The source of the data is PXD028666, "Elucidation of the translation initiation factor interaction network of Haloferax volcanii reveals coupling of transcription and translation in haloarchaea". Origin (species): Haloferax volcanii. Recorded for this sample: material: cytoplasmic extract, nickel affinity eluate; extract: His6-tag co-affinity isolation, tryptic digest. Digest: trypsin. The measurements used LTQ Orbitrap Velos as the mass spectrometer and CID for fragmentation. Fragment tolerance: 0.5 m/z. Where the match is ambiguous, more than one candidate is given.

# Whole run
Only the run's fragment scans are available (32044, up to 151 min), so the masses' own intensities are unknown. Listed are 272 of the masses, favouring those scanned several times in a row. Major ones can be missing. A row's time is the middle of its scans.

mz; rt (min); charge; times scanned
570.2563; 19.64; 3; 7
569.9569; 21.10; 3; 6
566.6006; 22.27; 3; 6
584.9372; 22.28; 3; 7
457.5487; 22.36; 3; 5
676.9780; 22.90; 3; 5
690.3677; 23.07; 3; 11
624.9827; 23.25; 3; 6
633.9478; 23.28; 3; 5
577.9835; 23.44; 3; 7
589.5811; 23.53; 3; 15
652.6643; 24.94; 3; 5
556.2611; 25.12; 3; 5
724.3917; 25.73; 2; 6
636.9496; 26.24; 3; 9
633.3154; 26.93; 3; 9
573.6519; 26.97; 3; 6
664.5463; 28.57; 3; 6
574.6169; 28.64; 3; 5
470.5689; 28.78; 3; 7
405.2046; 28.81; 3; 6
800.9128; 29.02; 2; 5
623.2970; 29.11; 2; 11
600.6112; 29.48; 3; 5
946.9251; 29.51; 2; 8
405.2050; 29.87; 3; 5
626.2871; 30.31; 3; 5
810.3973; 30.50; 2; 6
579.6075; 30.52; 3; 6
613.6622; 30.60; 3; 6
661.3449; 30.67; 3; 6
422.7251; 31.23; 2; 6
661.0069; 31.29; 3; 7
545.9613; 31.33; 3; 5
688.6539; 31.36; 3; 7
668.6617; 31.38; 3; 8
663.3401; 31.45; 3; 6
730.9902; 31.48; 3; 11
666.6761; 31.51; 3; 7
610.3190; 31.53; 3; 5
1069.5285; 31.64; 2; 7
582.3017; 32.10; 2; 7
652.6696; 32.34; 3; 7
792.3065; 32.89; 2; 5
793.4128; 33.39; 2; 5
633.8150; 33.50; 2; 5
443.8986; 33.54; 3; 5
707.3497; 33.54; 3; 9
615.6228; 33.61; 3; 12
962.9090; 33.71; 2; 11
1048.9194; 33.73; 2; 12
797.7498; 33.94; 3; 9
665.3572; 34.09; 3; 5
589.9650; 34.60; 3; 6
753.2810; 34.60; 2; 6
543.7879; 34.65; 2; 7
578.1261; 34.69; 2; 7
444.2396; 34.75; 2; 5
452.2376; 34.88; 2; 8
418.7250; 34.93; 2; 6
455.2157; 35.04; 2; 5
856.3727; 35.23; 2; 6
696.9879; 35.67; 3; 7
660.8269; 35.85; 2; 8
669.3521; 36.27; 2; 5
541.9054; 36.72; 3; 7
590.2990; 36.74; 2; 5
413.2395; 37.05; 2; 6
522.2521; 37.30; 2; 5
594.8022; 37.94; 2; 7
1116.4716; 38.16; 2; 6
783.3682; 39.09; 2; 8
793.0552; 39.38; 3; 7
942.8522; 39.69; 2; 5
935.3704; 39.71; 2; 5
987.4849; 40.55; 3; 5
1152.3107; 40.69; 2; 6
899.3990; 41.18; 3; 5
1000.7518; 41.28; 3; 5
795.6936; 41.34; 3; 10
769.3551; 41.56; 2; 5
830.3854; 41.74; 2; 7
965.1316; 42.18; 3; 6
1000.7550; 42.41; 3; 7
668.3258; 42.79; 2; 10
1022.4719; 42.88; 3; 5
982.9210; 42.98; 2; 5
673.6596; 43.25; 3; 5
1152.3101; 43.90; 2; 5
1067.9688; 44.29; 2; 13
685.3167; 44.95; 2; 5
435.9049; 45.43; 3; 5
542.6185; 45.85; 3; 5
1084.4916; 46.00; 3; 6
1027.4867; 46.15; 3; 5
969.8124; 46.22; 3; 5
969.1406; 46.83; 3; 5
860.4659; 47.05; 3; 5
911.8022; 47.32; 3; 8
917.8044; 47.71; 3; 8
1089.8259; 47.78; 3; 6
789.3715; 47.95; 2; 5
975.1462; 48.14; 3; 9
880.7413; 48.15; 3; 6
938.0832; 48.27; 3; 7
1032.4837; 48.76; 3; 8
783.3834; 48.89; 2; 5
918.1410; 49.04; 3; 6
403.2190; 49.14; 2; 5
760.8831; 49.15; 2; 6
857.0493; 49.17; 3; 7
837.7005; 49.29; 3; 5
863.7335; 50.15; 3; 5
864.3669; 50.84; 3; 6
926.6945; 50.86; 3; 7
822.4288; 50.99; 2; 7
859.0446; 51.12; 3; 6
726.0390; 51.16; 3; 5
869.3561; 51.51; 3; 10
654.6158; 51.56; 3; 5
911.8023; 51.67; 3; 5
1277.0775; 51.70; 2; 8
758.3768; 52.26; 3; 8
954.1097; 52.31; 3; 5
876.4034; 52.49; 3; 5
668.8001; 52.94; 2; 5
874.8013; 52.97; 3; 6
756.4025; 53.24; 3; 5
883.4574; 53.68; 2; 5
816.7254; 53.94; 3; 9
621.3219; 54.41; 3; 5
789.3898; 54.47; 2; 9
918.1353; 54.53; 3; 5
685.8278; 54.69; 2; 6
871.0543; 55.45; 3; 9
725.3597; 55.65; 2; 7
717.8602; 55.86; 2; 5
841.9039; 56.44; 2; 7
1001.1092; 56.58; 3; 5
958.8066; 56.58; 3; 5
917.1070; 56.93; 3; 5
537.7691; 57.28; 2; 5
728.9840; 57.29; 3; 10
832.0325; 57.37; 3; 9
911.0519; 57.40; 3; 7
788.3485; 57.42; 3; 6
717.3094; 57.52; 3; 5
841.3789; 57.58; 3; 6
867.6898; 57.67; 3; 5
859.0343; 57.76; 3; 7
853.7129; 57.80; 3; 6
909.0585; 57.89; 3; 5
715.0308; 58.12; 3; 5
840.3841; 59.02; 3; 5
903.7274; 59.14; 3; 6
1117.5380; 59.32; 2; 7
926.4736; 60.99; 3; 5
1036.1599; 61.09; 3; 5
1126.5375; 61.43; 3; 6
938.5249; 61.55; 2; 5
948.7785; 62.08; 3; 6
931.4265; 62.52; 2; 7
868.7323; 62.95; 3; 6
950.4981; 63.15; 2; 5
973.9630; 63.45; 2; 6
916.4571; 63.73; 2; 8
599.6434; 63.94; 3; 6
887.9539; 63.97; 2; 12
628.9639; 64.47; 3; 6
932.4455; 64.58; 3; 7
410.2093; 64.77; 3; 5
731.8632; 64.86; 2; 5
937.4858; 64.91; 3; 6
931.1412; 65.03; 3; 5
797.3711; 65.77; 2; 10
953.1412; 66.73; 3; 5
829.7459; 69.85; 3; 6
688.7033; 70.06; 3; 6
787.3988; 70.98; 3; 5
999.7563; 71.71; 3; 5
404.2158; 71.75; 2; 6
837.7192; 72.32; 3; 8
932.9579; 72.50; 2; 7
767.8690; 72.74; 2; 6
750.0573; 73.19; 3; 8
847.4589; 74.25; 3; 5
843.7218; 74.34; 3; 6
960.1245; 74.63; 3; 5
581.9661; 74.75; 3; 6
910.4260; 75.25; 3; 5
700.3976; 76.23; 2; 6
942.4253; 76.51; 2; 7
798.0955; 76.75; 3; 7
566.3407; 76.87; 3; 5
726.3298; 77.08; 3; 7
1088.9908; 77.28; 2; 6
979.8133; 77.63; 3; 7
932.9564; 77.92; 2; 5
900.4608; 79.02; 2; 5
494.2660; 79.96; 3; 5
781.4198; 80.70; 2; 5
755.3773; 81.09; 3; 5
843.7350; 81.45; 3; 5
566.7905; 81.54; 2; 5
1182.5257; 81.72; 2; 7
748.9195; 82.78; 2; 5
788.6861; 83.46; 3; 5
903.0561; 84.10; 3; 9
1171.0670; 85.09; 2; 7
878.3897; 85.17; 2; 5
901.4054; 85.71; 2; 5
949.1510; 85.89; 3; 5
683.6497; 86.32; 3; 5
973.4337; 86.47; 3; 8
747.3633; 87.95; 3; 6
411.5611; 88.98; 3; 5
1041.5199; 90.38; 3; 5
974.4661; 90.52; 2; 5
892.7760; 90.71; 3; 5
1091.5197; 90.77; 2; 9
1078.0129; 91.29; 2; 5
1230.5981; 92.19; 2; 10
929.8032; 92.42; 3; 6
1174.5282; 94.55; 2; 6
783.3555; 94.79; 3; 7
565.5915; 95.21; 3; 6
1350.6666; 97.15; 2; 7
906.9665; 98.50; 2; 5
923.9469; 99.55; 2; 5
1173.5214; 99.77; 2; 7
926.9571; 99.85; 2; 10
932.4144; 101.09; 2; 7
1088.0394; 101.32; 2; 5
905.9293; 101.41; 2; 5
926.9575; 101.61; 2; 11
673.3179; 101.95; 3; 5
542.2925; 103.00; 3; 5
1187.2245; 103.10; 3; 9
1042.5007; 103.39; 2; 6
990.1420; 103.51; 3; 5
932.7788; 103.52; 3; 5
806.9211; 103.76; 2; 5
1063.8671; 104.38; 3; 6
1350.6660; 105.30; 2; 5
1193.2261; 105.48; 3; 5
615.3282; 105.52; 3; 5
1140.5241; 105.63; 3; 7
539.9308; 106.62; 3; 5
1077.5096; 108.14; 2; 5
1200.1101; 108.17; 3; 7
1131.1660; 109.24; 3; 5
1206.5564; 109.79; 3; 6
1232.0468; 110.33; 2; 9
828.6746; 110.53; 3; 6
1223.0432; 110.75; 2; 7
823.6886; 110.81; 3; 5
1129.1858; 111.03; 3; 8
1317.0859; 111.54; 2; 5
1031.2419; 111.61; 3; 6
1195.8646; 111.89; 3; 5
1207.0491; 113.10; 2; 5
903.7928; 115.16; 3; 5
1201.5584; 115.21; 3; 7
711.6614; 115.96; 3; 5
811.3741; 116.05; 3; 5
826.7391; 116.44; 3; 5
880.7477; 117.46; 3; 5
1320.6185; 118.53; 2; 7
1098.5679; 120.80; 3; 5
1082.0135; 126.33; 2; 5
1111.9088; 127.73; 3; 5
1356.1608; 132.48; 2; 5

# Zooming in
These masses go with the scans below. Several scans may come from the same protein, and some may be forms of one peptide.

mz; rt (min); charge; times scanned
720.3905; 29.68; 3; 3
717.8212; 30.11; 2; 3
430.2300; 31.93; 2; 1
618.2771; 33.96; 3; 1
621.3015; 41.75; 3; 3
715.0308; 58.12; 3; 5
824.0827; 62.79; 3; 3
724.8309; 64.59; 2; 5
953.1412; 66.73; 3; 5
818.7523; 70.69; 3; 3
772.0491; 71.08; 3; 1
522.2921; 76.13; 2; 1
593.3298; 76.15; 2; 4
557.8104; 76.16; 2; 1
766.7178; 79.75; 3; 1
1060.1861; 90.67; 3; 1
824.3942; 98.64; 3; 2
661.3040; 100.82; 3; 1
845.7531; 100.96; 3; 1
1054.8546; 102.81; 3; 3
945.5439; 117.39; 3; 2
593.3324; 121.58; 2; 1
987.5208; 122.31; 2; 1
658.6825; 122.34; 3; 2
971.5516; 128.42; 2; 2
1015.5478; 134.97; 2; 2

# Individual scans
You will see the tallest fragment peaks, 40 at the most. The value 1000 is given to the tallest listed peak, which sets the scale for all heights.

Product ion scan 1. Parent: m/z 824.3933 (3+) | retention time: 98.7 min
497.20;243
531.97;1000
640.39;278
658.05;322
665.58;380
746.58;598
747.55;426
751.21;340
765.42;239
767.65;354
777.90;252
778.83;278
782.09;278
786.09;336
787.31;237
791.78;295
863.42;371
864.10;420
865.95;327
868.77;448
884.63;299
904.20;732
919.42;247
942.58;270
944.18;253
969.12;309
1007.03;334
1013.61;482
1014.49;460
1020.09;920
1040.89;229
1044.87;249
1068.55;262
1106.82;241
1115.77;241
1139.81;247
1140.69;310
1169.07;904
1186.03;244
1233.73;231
Peak assignments:
- y5, 665.58
- y7, 942.58
- y11^2, 658.05
- y16^2, 863.42
- b6, 746.58
- b9, 1013.61
- b15^2, 765.42
- b17^2, 904.20
- y9-18, 1068.55
- b11-18, 1139.81
Assignment: AHLFNYPGIGSIDGSNYM(+15.99)ETLR (90%)

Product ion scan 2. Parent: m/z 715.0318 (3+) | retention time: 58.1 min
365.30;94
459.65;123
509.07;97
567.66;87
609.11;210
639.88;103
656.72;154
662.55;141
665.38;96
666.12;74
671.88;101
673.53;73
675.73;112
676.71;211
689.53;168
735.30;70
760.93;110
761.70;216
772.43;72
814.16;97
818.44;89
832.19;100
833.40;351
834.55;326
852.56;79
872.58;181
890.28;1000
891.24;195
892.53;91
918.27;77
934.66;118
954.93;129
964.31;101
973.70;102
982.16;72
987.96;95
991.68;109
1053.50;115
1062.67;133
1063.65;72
Peak assignments:
- y6, 689.53
- y8, 833.40
- y9, 934.66
- y17^2, 890.28
- b4, 365.30
- b10, 991.68
- b11, 1062.67
- b9 or b18^2, 892.53
Assignment: VAGHPESDVVAFTGSTEVGKR (90%)

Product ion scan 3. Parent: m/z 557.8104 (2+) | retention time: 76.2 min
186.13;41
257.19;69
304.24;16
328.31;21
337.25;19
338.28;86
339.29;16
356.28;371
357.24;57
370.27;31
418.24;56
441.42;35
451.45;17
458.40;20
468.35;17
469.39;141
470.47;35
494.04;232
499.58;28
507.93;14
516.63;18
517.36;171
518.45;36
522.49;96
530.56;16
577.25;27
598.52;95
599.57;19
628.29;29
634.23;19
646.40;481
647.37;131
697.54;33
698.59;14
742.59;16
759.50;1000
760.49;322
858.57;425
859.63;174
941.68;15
Peak assignments:
- y2, 304.24
- y3, 418.24
- y4, 517.36
- y5, 646.40
- y6, 759.50
- y7, 858.57
- y8^2, 494.04
- y9^2, 522.49
- b3, 257.19
- b4, 356.28
- b5, 469.39
- b6, 598.52
- b7, 697.54
- y5-18, 628.29
- b4-18, 338.28
- a4, 328.31
- a5, 441.42
- b4 isotope, 357.24
- b5 isotope, 470.47
- y4 isotope, 518.45
- b6 isotope, 599.57
- y5 isotope, 647.37
- b7 isotope, 698.59
- y6 isotope, 760.49
- y7 isotope, 859.63
Assignment: AGKVLEVNER (90%)

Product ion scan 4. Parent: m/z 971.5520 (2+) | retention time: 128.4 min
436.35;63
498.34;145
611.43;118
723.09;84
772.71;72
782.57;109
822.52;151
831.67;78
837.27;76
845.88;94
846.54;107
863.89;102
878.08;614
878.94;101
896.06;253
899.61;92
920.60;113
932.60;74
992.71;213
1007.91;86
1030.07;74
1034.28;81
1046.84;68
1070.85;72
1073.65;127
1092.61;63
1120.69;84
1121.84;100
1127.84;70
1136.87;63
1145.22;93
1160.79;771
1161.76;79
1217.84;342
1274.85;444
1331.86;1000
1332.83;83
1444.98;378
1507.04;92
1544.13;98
Peak assignments:
- y4, 436.35
- y8, 822.52
- y10, 992.71
- y12, 1160.79
- y13, 1217.84
- y14, 1274.85
- y15, 1331.86
- y16, 1444.98
- y16^2, 723.09
- y17, 1544.13
- y17^2, 772.71
- b5, 498.34
- b6, 611.43
- b9, 782.57
- b12, 1007.91
- b13, 1120.69
- b17, 1507.04
- y11-17, 1046.84
- b11-18, 932.60
- y12 isotope, 1161.76
- y15 isotope, 1332.83
Assignment: ADVIVIGGGPAGLTTALFAAK (99%)

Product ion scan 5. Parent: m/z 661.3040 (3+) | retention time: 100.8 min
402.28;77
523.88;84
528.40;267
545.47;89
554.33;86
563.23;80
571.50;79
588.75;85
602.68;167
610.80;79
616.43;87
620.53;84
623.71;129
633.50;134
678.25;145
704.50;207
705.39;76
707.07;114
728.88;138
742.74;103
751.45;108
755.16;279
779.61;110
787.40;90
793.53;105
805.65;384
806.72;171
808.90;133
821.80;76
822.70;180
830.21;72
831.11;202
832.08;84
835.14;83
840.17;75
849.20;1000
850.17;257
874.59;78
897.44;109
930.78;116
Peak assignments:
- y6, 830.21
- y8^2, 523.88
- y11^2, 704.50
- y12^2, 755.16
- y13^2, 805.65
- y14^2, 849.20
- b8-18^2, 402.28
Assignment: N(+0.98)GLSTTVFDTDQTWMHK (65%); else NGLSTTVFDTDQ(+0.98)TWMHK (10%)
The peaks do not settle the modification site.

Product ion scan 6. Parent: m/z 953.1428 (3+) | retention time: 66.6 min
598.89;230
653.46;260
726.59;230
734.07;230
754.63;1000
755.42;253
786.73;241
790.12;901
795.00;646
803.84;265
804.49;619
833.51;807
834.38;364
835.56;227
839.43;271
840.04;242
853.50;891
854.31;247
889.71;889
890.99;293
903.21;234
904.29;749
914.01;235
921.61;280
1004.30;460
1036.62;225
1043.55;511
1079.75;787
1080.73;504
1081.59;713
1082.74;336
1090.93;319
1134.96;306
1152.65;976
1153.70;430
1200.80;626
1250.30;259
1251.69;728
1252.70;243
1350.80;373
Peak assignments:
- y8, 833.51
- y10, 1081.59
- y11, 1152.65
- y12, 1251.69
- y13, 1350.80
- b13^2, 653.46
- b15^2, 754.63
- b16^2, 803.84
- b17^2, 853.50
- y8 isotope, 834.38
- y10 isotope, 1082.74
- y11 isotope, 1153.70
- y12 isotope, 1252.70
Assignment: GSEIGDRVAGHPESDVVAFTGSTEVGKR (90%)

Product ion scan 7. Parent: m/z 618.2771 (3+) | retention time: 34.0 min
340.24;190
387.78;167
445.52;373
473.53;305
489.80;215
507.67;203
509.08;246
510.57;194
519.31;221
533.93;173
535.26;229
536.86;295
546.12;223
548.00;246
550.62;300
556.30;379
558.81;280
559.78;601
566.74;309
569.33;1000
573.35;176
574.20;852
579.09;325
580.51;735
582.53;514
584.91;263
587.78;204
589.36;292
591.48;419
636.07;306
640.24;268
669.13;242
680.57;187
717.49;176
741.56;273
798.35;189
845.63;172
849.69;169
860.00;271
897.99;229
Peak assignments: -
Assignment: unassigned

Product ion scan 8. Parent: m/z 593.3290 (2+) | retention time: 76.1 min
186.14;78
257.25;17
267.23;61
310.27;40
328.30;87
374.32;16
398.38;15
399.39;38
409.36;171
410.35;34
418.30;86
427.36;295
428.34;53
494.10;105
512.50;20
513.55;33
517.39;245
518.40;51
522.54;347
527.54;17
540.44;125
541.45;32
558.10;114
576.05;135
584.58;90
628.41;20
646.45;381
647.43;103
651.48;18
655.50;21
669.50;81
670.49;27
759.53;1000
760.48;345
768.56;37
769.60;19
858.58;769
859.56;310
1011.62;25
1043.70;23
Relative to scan 3, the neutral mass is about 71.04 Da heavier. The peaks in common include scan 3's y3, y4, y5, y6, y7, y8^2 and y9^2. Moved by the same mass: that scan's b3 to 328.30 (b4 here), b4 to 427.36 (b5 here), b5 to 540.44 (b6 here), b6 to 669.50 (b7 here), b7 to 768.56 (b8 here).
Peak assignments:
- y3, 418.30
- y4, 517.39
- y5, 646.45
- y6, 759.53
- y7, 858.58
- y8^2, 494.10
- y9, 1043.70
- y9^2, 522.54
- y10^2, 558.10
- b4, 328.30
- b5, 427.36
- b6, 540.44
- b7, 669.50
- b8, 768.56
- b10, 1011.62
- y5-18, 628.41
- y9-18^2, 513.55
- b4-18, 310.27
- b5-18, 409.36
- b7-18, 651.48
- a5, 399.39
- a6, 512.50
- precursor-18^2, 584.58
- b5 isotope, 428.34
- y4 isotope, 518.40
- b6 isotope, 541.45
- y5 isotope, 647.43
- b7 isotope, 670.49
- y6 isotope, 760.48
- b8 isotope, 769.60
- y7 isotope, 859.56
Assignment: AAGKVLEVNER (90%)

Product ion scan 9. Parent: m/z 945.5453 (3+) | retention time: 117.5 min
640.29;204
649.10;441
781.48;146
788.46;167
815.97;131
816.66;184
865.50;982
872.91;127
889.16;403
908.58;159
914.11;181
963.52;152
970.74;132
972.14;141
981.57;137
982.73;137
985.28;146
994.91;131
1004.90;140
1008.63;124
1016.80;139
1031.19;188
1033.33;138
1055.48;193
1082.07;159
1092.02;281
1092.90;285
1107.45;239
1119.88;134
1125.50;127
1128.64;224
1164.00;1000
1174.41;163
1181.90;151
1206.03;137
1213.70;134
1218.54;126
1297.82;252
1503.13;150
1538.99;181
Peak assignments:
- y10, 1016.80
- y16^2, 815.97
- y17^2, 872.91
- y22^2, 1092.90
- y23^2, 1128.64
- y24^2, 1164.00
- y27^3, 865.50
- y28^3, 889.16
- y8-18, 788.46
Assignment: AVAPAVAAGNAVVLKPSTNSPITGGLLFAK (60%)

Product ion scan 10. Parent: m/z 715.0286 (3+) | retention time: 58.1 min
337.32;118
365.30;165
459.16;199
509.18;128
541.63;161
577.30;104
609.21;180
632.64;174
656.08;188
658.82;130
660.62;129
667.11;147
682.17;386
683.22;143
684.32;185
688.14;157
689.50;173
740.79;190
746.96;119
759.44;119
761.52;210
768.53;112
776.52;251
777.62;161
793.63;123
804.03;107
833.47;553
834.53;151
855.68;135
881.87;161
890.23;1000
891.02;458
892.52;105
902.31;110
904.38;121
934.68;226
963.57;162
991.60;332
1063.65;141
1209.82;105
Same precursor as scan 2 and at about the same time. The peaks in common include scan 2's b4, b10, y6, y8, y9 and y17^2.
Peak assignments:
- y6, 689.50
- y7, 776.52
- y8, 833.47
- y9, 934.68
- y10^2, 541.63
- y17^2, 890.23
- y20^3, 682.17
- b4, 365.30
- b10, 991.60
- b12, 1209.82
- b13^2, 656.08
- b14^2, 684.32
- y10-18, 1063.65
- y13-18^2, 667.11
- a4, 337.32
- b9 or b18^2, 892.52
- y7 isotope, 777.62
- y8 isotope, 834.53
Assignment: VAGHPESDVVAFTGSTEVGKR (99%)

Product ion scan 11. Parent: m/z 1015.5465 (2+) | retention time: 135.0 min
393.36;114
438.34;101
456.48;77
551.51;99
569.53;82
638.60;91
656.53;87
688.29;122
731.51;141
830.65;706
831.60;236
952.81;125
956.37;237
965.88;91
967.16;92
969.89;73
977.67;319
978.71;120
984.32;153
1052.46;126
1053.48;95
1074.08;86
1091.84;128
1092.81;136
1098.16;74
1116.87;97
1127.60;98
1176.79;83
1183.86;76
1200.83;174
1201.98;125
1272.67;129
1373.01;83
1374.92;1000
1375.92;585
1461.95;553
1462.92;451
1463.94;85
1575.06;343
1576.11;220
Peak assignments:
- y3, 393.36
- y7, 830.65
- y8, 977.67
- y9, 1091.84
- y11, 1374.92
- y11^2, 688.29
- y12, 1461.95
- y12^2, 731.51
- y13, 1575.06
- b5, 456.48
- b6, 569.53
- b7, 656.53
- b11, 1200.83
- b5-18, 438.34
- b6-18, 551.51
- b7-18, 638.60
- b11-17, 1183.86
- y7 isotope, 831.60
- y8 isotope, 978.71
- b11 isotope, 1201.98
- y11 isotope, 1375.92
- y12 isotope, 1462.92
- y13 isotope, 1576.11
Assignment: GVVTVISPWNFPLNLSMR (90%)

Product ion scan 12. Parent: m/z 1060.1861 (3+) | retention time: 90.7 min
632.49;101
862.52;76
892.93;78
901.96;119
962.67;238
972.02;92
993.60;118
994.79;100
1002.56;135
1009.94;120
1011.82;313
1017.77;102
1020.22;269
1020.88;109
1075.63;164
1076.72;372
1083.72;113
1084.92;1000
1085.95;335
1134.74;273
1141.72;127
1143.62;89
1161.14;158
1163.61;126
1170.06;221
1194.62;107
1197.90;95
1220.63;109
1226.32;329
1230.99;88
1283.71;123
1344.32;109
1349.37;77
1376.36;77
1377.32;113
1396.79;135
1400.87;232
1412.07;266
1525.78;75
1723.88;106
Peak assignments:
- y6, 632.49
- y17, 1723.88
- y21^2, 1084.92
- y23^2, 1170.06
- y24^2, 1226.32
- y27^2, 1376.36
- y28^2, 1412.07
- b11, 1011.82
- y21-18^2, 1075.63
- y26-18^3, 892.93
- b11-18, 993.60
Assignment: VSGIAGENLAVPAM(+15.99)ELGGNNAHVVTEGADVDR (90%)

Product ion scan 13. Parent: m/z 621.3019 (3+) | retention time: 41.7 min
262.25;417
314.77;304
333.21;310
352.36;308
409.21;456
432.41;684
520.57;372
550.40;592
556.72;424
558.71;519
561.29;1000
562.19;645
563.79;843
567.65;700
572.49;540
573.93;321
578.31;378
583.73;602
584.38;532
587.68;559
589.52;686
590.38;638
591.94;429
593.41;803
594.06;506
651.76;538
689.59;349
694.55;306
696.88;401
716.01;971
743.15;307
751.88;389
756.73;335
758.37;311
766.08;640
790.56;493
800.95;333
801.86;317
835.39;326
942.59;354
Peak assignments:
- y2, 262.25
- y3, 333.21
- y4, 432.41
- y5, 561.29
- y6, 689.59
- b6^2, 314.77
- b11^2, 587.68
- b12^2, 651.76
- b13^2, 716.01
- b15^2, 800.95
Assignment: ATVRLSEDDDAQEVASR (90%)

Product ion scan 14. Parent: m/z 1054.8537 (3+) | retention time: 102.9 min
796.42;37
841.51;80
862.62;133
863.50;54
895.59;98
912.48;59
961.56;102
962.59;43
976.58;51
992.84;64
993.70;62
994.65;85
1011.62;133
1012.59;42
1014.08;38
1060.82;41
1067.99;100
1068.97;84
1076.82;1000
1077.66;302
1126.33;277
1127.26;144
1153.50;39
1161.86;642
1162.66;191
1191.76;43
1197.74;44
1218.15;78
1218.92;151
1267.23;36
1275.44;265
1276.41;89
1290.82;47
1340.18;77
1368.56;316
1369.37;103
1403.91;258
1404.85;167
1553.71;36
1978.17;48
Compared with scan 12, the neutral mass is about 16.00 Da lighter. Shared peaks include scan 12's b11. Moved by the same mass, divided by the ion's charge: scan 12's y21^2 to 1076.82, y23^2 to 1161.86, y24^2 to 1218.15, y27^2 to 1368.56, y28^2 to 1403.91.
Peak assignments:
- y9, 961.56
- y10, 1060.82
- y11, 1197.74
- y15, 1553.71
- y21^2, 1076.82
- y22^2, 1126.33
- y23^2, 1161.86
- y24^2, 1218.15
- y25^2, 1275.44
- y27^2, 1368.56
- y28^2, 1403.91
- b9, 841.51
- b10, 912.48
- b11, 1011.62
- b10-17, 895.59
- b11-17, 994.65
- b17-18^2, 796.42
- y17^2 or y8, 862.62
- y21-18^2 or y21-17^2, 1067.99
- y9 isotope, 962.59
- b11 isotope, 1012.59
Assignment: VSGIAGENLAVPAMELGGNNAHVVTEGADVDR (90%)

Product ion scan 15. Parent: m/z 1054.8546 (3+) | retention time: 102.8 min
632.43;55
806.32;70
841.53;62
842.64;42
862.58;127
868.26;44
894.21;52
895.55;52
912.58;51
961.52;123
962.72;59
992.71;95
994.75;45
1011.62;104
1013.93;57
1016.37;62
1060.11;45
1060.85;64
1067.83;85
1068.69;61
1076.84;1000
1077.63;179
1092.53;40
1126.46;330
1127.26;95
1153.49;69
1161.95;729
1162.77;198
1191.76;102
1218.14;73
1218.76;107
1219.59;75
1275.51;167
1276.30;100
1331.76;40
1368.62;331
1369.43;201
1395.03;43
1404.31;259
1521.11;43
Same precursor as scan 14 and at about the same time. Shared peaks include scan 14's b11, y9, y21^2, y22^2, y23^2, y24^2, y25^2 and y27^2.
Peak assignments:
- y6, 632.43
- y9, 961.52
- y19^2, 992.71
- y21^2, 1076.84
- y22^2, 1126.46
- y23^2, 1161.95
- y24^2, 1218.14
- y25^2, 1275.51
- y27^2, 1368.62
- b9, 841.53
- b10, 912.58
- b11, 1011.62
- y21-18^2, 1067.83
- b10-17, 895.55
- y17^2 or y8, 862.58
- b9 isotope, 842.64
Assignment: VSGIAGENLAVPAMELGGNNAHVVTEGADVDR (90%)

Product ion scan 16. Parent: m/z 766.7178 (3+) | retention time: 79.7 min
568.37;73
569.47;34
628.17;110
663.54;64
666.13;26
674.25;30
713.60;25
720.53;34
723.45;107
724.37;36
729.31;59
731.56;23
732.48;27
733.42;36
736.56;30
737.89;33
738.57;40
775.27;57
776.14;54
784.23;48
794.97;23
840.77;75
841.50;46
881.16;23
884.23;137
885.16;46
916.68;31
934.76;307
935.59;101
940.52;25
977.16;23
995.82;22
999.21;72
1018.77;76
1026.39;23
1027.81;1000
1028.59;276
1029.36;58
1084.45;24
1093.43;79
Peak assignments:
- y13^2, 663.54
- y17^2, 884.23
- y18^2, 934.76
- y19^2, 999.21
- y20^2, 1027.81
- b7, 732.48
- y12^2 or y6, 628.17
- y21-18^3 or y21-17^3, 723.45
Assignment: IMGETSIQIASDHASEAATLPR (90%)

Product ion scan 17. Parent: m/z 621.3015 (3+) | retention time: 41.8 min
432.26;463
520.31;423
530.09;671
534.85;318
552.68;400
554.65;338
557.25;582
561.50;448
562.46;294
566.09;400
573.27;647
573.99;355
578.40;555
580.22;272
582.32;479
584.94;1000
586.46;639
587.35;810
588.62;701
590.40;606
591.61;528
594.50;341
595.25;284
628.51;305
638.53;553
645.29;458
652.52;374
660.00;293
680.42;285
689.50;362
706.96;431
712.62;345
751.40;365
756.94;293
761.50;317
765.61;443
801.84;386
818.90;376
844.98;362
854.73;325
The same precursor as scan 13 and at about the same time. The peaks in common include that scan's b11^2, y4 and y6.
Peak assignments:
- y4, 432.26
- y6, 689.50
- b6, 628.51
- b11^2, 587.35
- b14^2, 765.61
Assignment: ATVRLSEDDDAQEVASR (90%)

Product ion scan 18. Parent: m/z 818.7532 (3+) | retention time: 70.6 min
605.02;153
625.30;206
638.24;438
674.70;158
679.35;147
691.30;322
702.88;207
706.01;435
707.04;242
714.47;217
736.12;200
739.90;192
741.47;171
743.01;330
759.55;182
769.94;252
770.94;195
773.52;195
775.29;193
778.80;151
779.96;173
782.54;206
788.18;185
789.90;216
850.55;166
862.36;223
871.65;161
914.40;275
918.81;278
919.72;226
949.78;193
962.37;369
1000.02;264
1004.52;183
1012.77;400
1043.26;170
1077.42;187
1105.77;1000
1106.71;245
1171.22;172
Relative to scan 16, the neutral mass is about 156.11 Da heavier. Shifted by that mass, divided by the ion's charge: scan 16's y13^2 to 741.47 (y14^2 here), y17^2 to 962.37 (y18^2 here), y18^2 to 1012.77 (y19^2 here), y19^2 to 1077.42 (y20^2 here), y20^2 to 1105.77 (y21^2 here).
Peak assignments:
- y11^2, 605.02
- y13^2, 706.01
- y14^2, 741.47
- y17^2, 918.81
- y18^2, 962.37
- y19^2, 1012.77
- y20^2, 1077.42
- y21^2, 1105.77
- y22^2, 1171.22
- b17^2, 871.65
- y16^2 or b17-18^2, 862.36
Assignment: IMGETSIQIASDHASEAATLPRR (99%)

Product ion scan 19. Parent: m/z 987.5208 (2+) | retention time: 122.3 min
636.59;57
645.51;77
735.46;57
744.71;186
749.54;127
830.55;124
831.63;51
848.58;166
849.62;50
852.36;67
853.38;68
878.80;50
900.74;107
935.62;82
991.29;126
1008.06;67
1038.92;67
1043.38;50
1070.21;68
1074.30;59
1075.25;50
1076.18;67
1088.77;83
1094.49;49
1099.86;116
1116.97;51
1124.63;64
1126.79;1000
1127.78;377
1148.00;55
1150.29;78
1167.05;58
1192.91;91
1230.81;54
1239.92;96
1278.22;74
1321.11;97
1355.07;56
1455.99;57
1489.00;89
Peak assignments:
- y6, 645.51
- y7, 744.71
- y9, 900.74
- y11, 1126.79
- y12, 1239.92
- y14, 1455.99
- b6, 735.46
- b7, 848.58
- b11, 1230.81
- b7-18, 830.55
- b7-18 isotope, 831.63
- b7 isotope, 849.62
- y11 isotope, 1127.78
Assignment: LFEETDLPEGVVNVVTGR (90%)

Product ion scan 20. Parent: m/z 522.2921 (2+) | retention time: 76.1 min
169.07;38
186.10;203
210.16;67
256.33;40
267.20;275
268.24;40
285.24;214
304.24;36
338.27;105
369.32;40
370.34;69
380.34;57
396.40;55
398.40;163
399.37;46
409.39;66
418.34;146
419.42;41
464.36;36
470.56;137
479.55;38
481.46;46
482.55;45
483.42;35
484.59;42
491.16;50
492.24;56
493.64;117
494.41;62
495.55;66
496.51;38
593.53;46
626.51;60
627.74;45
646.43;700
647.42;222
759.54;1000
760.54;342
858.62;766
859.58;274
Against scan 3, this peptide measures about 71.04 Da lighter. Shared peaks include scan 3's y2, y3, y5, y6 and y7. Shifted by that mass: scan 3's b3 to 186.10 (b2 here), b4 to 285.24 (b3 here), b5 to 398.40 (b4 here), b7 to 626.51 (b6 here).
Peak assignments:
- y2, 304.24
- y3, 418.34
- y5, 646.43
- y6, 759.54
- y7, 858.62
- b2, 186.10
- b3, 285.24
- b4, 398.40
- b6, 626.51
- b3-18, 267.20
- b4 isotope, 399.37
- y3 isotope, 419.42
- y5 isotope, 647.42
- y6 isotope, 760.54
- y7 isotope, 859.58
Assignment: GKVLEVNER (90%)

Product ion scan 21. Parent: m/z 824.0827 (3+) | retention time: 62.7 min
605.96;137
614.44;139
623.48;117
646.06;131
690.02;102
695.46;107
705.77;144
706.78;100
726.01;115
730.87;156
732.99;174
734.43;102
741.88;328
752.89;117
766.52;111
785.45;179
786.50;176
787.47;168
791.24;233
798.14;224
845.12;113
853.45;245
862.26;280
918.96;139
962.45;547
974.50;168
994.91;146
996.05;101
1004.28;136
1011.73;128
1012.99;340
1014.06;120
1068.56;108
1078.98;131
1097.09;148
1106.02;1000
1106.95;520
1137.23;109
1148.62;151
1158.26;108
Relative to scan 18, this peptide measures about 15.99 Da heavier. Recurring here: that scan's y13^2, y14^2, y18^2 and y21^2.
Peak assignments:
- y13^2, 705.77
- y14^2, 741.88
- y15^2, 798.14
- y16^2, 862.26
- y18^2, 962.45
- y21^2, 1106.02
- b22^2, 1148.62
- y6-18, 695.46
- y19^2 or b20-18^2, 1012.99
Assignment: IM(+15.99)GETSIQIASDHASEAATLPRR (90%)

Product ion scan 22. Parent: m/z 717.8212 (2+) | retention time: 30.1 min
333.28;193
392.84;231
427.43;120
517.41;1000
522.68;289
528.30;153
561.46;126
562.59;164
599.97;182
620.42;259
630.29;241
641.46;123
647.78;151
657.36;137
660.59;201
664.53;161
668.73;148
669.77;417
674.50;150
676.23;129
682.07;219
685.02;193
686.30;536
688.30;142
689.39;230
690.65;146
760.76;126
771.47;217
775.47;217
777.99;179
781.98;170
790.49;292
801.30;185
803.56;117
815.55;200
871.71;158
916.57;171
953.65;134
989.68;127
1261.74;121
Relative to scan 13, the neutral mass is about 427.26 Da lighter. Shared peaks include that scan's y3, y5 and y6.
Peak assignments:
- y3, 333.28
- y5, 561.46
- y6, 689.39
- b6-18, 657.36
Assignment: LSEDDDAQEVASR (90%)

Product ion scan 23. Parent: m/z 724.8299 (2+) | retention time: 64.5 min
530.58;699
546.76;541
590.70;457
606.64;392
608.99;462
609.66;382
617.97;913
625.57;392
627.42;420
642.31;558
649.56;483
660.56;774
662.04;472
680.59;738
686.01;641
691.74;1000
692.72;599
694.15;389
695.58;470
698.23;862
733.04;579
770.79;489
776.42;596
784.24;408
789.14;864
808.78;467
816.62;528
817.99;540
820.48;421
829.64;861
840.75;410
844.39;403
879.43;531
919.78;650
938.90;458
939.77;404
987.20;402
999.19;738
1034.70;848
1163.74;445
Peak assignments: -
Assignment: unidentified

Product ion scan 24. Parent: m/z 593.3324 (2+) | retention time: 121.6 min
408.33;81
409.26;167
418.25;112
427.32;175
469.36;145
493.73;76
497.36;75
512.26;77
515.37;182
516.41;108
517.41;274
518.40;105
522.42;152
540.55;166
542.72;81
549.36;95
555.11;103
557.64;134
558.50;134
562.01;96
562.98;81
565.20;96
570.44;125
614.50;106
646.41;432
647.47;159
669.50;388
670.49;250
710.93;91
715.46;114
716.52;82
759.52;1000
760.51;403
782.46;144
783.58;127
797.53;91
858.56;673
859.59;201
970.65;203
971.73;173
Same precursor as scan 8, but 45 min later. Shared peaks include scan 8's b6, b7, y3, y4, y5, y6, y7 and y8^2.
Peak assignments:
- y3, 418.25
- y4, 517.41
- y5, 646.41
- y6, 759.52
- y7, 858.56
- y8^2, 493.73
- b5, 427.32
- b6, 540.55
- b7, 669.50
- b5-18, 409.26
- b10-18^2, 497.36
- b6-18 or y9^2, 522.42
- y4 isotope, 518.40
- y5 isotope, 647.47
- y6 isotope, 760.51
- y7 isotope, 859.59
Assignment: AAGKVLEVNER (99%)

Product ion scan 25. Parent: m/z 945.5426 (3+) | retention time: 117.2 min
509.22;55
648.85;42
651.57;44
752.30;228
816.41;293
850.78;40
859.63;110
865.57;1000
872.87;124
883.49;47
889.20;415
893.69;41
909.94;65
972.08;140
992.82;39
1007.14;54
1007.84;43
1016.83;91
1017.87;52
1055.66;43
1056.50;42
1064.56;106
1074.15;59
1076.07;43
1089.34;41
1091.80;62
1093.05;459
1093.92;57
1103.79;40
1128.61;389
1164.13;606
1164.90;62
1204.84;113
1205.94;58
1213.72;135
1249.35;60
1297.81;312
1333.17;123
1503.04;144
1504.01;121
Peak assignments:
- y10, 1016.83
- y10^2, 509.22
- y11, 1103.79
- y15, 1503.04
- y15^2, 752.30
- y16^2, 816.41
- y17^2, 872.87
- y21^2, 1064.56
- y22^2, 1093.05
- y23^2, 1128.61
- y24^2, 1164.13
- y27^3, 865.57
- y28^2, 1333.17
- y28^3, 889.20
- b8, 651.57
- b11, 893.69
- b12, 992.82
- b13, 1091.80
- b14, 1204.84
- y27-18^3 or y27-17^3, 859.63
- y10 isotope, 1017.87
- b14 isotope, 1205.94
- y15 isotope, 1504.01
Assignment: AVAPAVAAGNAVVLKPSTNSPITGGLLFAK (90%)

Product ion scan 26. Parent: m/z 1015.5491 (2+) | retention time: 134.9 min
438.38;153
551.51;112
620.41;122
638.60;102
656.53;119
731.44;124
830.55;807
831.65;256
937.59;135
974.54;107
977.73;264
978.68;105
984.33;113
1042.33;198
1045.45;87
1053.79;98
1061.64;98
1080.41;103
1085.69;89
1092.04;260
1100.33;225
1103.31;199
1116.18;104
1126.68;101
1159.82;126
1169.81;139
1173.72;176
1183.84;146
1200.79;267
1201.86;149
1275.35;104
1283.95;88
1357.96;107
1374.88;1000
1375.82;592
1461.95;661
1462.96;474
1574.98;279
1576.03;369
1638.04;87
Same precursor as scan 11 and at about the same time. Recurring here: that scan's b7, b11, y7, y8, y11, y12, y12^2 and y13.
Peak assignments:
- y5, 620.41
- y7, 830.55
- y8, 977.73
- y11, 1374.88
- y12, 1461.95
- y12^2, 731.44
- y13, 1574.98
- y16^2, 937.59
- b7, 656.53
- b10, 1053.79
- b11, 1200.79
- b15, 1638.04
- b5-18, 438.38
- b6-18, 551.51
- b7-18, 638.60
- b11-17, 1183.84
- y7 isotope, 831.65
- y8 isotope, 978.68
- b11 isotope, 1201.86
- y11 isotope, 1375.82
- y12 isotope, 1462.96
Assignment: GVVTVISPWNFPLNLSMR (99%)

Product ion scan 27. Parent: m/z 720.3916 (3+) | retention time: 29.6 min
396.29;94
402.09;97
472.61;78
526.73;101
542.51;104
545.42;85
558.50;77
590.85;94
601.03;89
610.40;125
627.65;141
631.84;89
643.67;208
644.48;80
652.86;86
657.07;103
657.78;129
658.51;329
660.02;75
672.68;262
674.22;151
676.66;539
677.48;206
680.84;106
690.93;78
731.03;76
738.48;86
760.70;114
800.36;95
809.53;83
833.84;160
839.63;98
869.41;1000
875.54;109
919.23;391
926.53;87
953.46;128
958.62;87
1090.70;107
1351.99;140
Peak assignments:
- y12, 1351.99
- y12^2, 676.66
- y15^2, 833.84
- y16^2, 869.41
- b11, 1090.70
- b12^2, 610.40
- b18^2, 958.62
- y7-17, 809.53
- b10-18^2, 472.61
- y18^3 or b13-18^2, 658.51
Assignment: GEHVASNIPGKENIVQKNPK (90%)

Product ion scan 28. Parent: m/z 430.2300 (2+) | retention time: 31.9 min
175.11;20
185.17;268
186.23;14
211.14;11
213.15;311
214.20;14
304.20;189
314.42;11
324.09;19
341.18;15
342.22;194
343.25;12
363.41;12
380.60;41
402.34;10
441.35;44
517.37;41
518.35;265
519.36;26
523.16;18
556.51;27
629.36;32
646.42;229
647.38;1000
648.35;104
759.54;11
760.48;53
Peak assignments:
- y2, 304.20
- y4, 518.35
- y5, 647.38
- y6, 760.48
- b2, 213.15
- b3, 342.22
- b4, 441.35
- b5, 556.51
- y5-18, 629.36
- a2, 185.17
- y4 isotope, 519.36
- y5 isotope, 648.35
Assignment: VLEVN(+0.98)ER (99%)

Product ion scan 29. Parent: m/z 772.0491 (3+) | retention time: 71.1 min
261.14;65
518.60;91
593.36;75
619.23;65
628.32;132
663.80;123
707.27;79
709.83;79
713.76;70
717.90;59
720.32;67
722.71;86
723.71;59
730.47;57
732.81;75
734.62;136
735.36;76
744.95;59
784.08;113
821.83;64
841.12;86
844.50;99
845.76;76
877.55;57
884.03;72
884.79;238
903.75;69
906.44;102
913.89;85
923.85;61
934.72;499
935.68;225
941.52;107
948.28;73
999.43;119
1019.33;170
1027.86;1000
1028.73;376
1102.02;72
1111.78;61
Against scan 16, this peptide measures about 15.99 Da heavier. The peaks in common include that scan's y13^2, y17^2, y18^2, y19^2 and y20^2.
Peak assignments:
- y6, 628.32
- y8, 844.50
- y13^2, 663.80
- y15^2, 784.08
- y17^2, 884.03
- y18^2, 934.72
- y19^2, 999.43
- y20^2, 1027.86
- y21^3, 734.62
- b2, 261.14
- b7-18, 730.47
Assignment: IM(+15.99)GETSIQIASDHASEAATLPR (90%)

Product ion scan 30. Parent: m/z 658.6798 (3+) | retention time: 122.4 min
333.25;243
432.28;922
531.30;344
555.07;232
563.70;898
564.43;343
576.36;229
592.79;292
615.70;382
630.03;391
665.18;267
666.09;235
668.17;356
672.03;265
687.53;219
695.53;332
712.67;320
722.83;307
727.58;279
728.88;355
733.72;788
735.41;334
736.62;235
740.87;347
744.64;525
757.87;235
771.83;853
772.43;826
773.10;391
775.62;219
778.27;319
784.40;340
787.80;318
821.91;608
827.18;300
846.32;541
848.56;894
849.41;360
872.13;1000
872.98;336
Same neutral mass as scan 19, in a different charge state and at about the same time. Recurring here: that scan's b6, b7 and y7.
Peak assignments:
- y3, 333.25
- y4, 432.28
- y5, 531.30
- y7, 744.64
- y14^2, 728.88
- b6, 735.41
- b7, 848.56
- b12^2, 665.18
- b13^2, 722.83
- b14^2, 771.83
- b15^2, 821.91
- b16^2, 872.13
- y7-17, 727.58
- y11-18^2, 555.07
- b7 isotope, 849.41
Assignment: LFEETDLPEGVVNVVTGR (90%)

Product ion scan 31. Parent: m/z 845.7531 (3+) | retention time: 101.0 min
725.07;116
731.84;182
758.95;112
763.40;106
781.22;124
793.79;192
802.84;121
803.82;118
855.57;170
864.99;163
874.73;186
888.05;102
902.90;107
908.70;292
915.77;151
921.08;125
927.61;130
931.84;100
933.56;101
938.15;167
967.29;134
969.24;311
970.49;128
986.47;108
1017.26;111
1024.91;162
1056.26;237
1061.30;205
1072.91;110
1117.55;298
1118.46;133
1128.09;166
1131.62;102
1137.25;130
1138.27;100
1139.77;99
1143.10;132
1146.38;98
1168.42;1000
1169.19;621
Peak assignments:
- y16^2, 967.29
- y19^2, 1117.55
- y20^2, 1168.42
- b20^2, 1146.38
- b18^2 or y17^2, 1024.91
Assignment: TVTDADETVELERPEILHIEPE (90%)

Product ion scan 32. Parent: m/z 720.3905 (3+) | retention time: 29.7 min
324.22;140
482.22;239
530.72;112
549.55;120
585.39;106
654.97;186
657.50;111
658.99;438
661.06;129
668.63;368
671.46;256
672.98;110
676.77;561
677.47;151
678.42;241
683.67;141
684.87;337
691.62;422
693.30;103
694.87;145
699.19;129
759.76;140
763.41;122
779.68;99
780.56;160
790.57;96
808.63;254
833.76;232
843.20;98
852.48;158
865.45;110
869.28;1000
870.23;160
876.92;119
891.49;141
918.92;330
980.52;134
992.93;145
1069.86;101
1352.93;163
Same precursor as scan 27 and at about the same time. Shared peaks include that scan's y12^2, y15^2 and y16^2.
Peak assignments:
- y9, 1069.86
- y12^2, 676.77
- y15^2, 833.76
- y16^2, 869.28
- y17^2, 918.92
- b3, 324.22
- b10^2, 482.22
- b7-18, 677.47
- b7-17, 678.42
- b8 or y7-18, 808.63
Assignment: GEHVASNIPGKENIVQKNPK (90%)

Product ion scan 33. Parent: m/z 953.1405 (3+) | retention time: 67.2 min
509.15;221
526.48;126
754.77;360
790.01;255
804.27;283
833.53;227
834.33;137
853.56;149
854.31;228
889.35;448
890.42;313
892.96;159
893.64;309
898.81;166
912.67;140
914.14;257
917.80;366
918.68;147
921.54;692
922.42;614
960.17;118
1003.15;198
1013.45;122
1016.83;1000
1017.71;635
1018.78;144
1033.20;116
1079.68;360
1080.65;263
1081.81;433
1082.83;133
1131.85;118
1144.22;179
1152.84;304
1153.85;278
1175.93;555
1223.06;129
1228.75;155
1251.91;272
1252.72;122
The same precursor as scan 6. Shared peaks include that scan's b15^2, b16^2, b17^2, y10, y11 and y12.
Peak assignments:
- y10, 1081.81
- y11, 1152.84
- y12, 1251.91
- b11, 1079.68
- b15^2, 754.77
- b16^2, 804.27
- b17^2, 853.56
- b18^2, 889.35
- b20^2, 1013.45
- b11 isotope, 1080.65
- y10 isotope, 1082.83
- y11 isotope, 1153.85
- y12 isotope, 1252.72
Assignment: GSEIGDRVAGHPESDVVAFTGSTEVGKR (60%)

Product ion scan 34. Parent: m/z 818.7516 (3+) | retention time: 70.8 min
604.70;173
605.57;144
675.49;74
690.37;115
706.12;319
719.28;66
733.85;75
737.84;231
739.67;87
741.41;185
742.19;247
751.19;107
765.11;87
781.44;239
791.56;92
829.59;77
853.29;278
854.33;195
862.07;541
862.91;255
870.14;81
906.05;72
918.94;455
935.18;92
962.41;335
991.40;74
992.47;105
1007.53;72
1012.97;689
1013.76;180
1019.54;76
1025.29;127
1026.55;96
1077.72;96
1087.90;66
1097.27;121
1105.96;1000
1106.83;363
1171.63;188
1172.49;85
The same precursor as scan 18 and at about the same time. Recurring here: scan 18's y11^2, y13^2, y14^2, y17^2, y18^2, y19^2 and y21^2.
Peak assignments:
- y11^2, 604.70
- y13^2, 706.12
- y14^2, 741.41
- y16^2, 862.07
- y17^2, 918.94
- y18^2, 962.41
- y19^2, 1012.97
- y19^3, 675.49
- y21^2, 1105.96
- y22^3, 781.44
- b10-18, 1026.55
Assignment: IMGETSIQIASDHASEAATLPRR (90%)

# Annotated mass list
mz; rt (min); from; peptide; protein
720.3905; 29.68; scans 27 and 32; GEHVASNIPGKENIVQKNPK; Aldehyde dehydrogenase (O34184)
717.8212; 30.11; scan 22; LSEDDDAQEVASR; rpl23
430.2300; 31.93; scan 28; VLEVN(+0.98)ER; tuf
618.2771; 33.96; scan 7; unknown; -
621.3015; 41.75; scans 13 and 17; ATVRLSEDDDAQEVASR; rpl23
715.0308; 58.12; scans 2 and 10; VAGHPESDVVAFTGSTEVGKR; Aldehyde dehydrogenase (O34184)
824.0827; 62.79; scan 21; IM(+15.99)GETSIQIASDHASEAATLPRR; Aldehyde dehydrogenase (O34184)
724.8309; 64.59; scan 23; unknown; -
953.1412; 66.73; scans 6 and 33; GSEIGDRVAGHPESDVVAFTGSTEVGKR; Aldehyde dehydrogenase (O34184)
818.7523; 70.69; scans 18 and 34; IMGETSIQIASDHASEAATLPRR; Aldehyde dehydrogenase (O34184)
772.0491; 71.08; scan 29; IM(+15.99)GETSIQIASDHASEAATLPR; Aldehyde dehydrogenase (O34184)
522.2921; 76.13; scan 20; GKVLEVNER; tuf
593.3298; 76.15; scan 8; AAGKVLEVNER; tuf
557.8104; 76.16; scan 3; AGKVLEVNER; tuf
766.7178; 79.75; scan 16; IMGETSIQIASDHASEAATLPR; Aldehyde dehydrogenase (O34184)
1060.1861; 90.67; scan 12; VSGIAGENLAVPAM(+15.99)ELGGNNAHVVTEGADVDR; Aldehyde dehydrogenase (O34184)
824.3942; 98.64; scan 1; AHLFNYPGIGSIDGSNYM(+15.99)ETLR; FAD-binding protein (A0A6C0UQB8)
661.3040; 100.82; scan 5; N(+0.98)GLSTTVFDTDQTWMHK (uncertain); FAD-binding protein (A0A6C0UQB8), if the peptide is right
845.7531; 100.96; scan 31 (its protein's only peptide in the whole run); TVTDADETVELERPEILHIEPE; M24 family metallopeptidase (A0A8T5C4A3) (rests on one peptide)
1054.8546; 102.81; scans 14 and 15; VSGIAGENLAVPAMELGGNNAHVVTEGADVDR; Aldehyde dehydrogenase (O34184)
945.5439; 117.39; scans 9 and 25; AVAPAVAAGNAVVLKPSTNSPITGGLLFAK; Aldehyde dehydrogenase (O34184)
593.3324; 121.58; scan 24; AAGKVLEVNER; tuf
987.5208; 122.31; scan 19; LFEETDLPEGVVNVVTGR; Aldehyde dehydrogenase (O34184)
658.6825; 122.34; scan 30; LFEETDLPEGVVNVVTGR; Aldehyde dehydrogenase (O34184)
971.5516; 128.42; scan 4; ADVIVIGGGPAGLTTALFAAK; FAD-binding protein (A0A6C0UQB8)
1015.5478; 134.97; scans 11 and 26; GVVTVISPWNFPLNLSMR; Aldehyde dehydrogenase (O34184)

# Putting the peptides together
- Scans 1 and 4: 2 peptides of FAD-binding protein (FQA18_06945, A0A6C0UQB8). These scans cover residues 2-22 and 40-61 of its 194 residues. Scan 5 may belong here too.
- Scans 2, 6, 10, 11, 12, 14, 15, 16, 18, 19, 21, 25, 26, 27, 29, 30, 32 and 34: 9 peptides of Aldehyde dehydrogenase (JK351_02690, O34184). These scans cover residues 104-126 and 129-274 of its 496 residues. Scans 9 and 33 may belong here too.
- Scans 3, 8, 20, 24 and 28: 4 peptides of Elongation factor 1-alpha (tuf, A0A6C0USX6). These scans cover residues 411-421 of its 421 residues.
- Scans 13, 17 and 22: 2 peptides of Large ribosomal subunit protein uL23 (rpl23, A0A558GB47). These scans cover residues 63-79 of its 83 residues.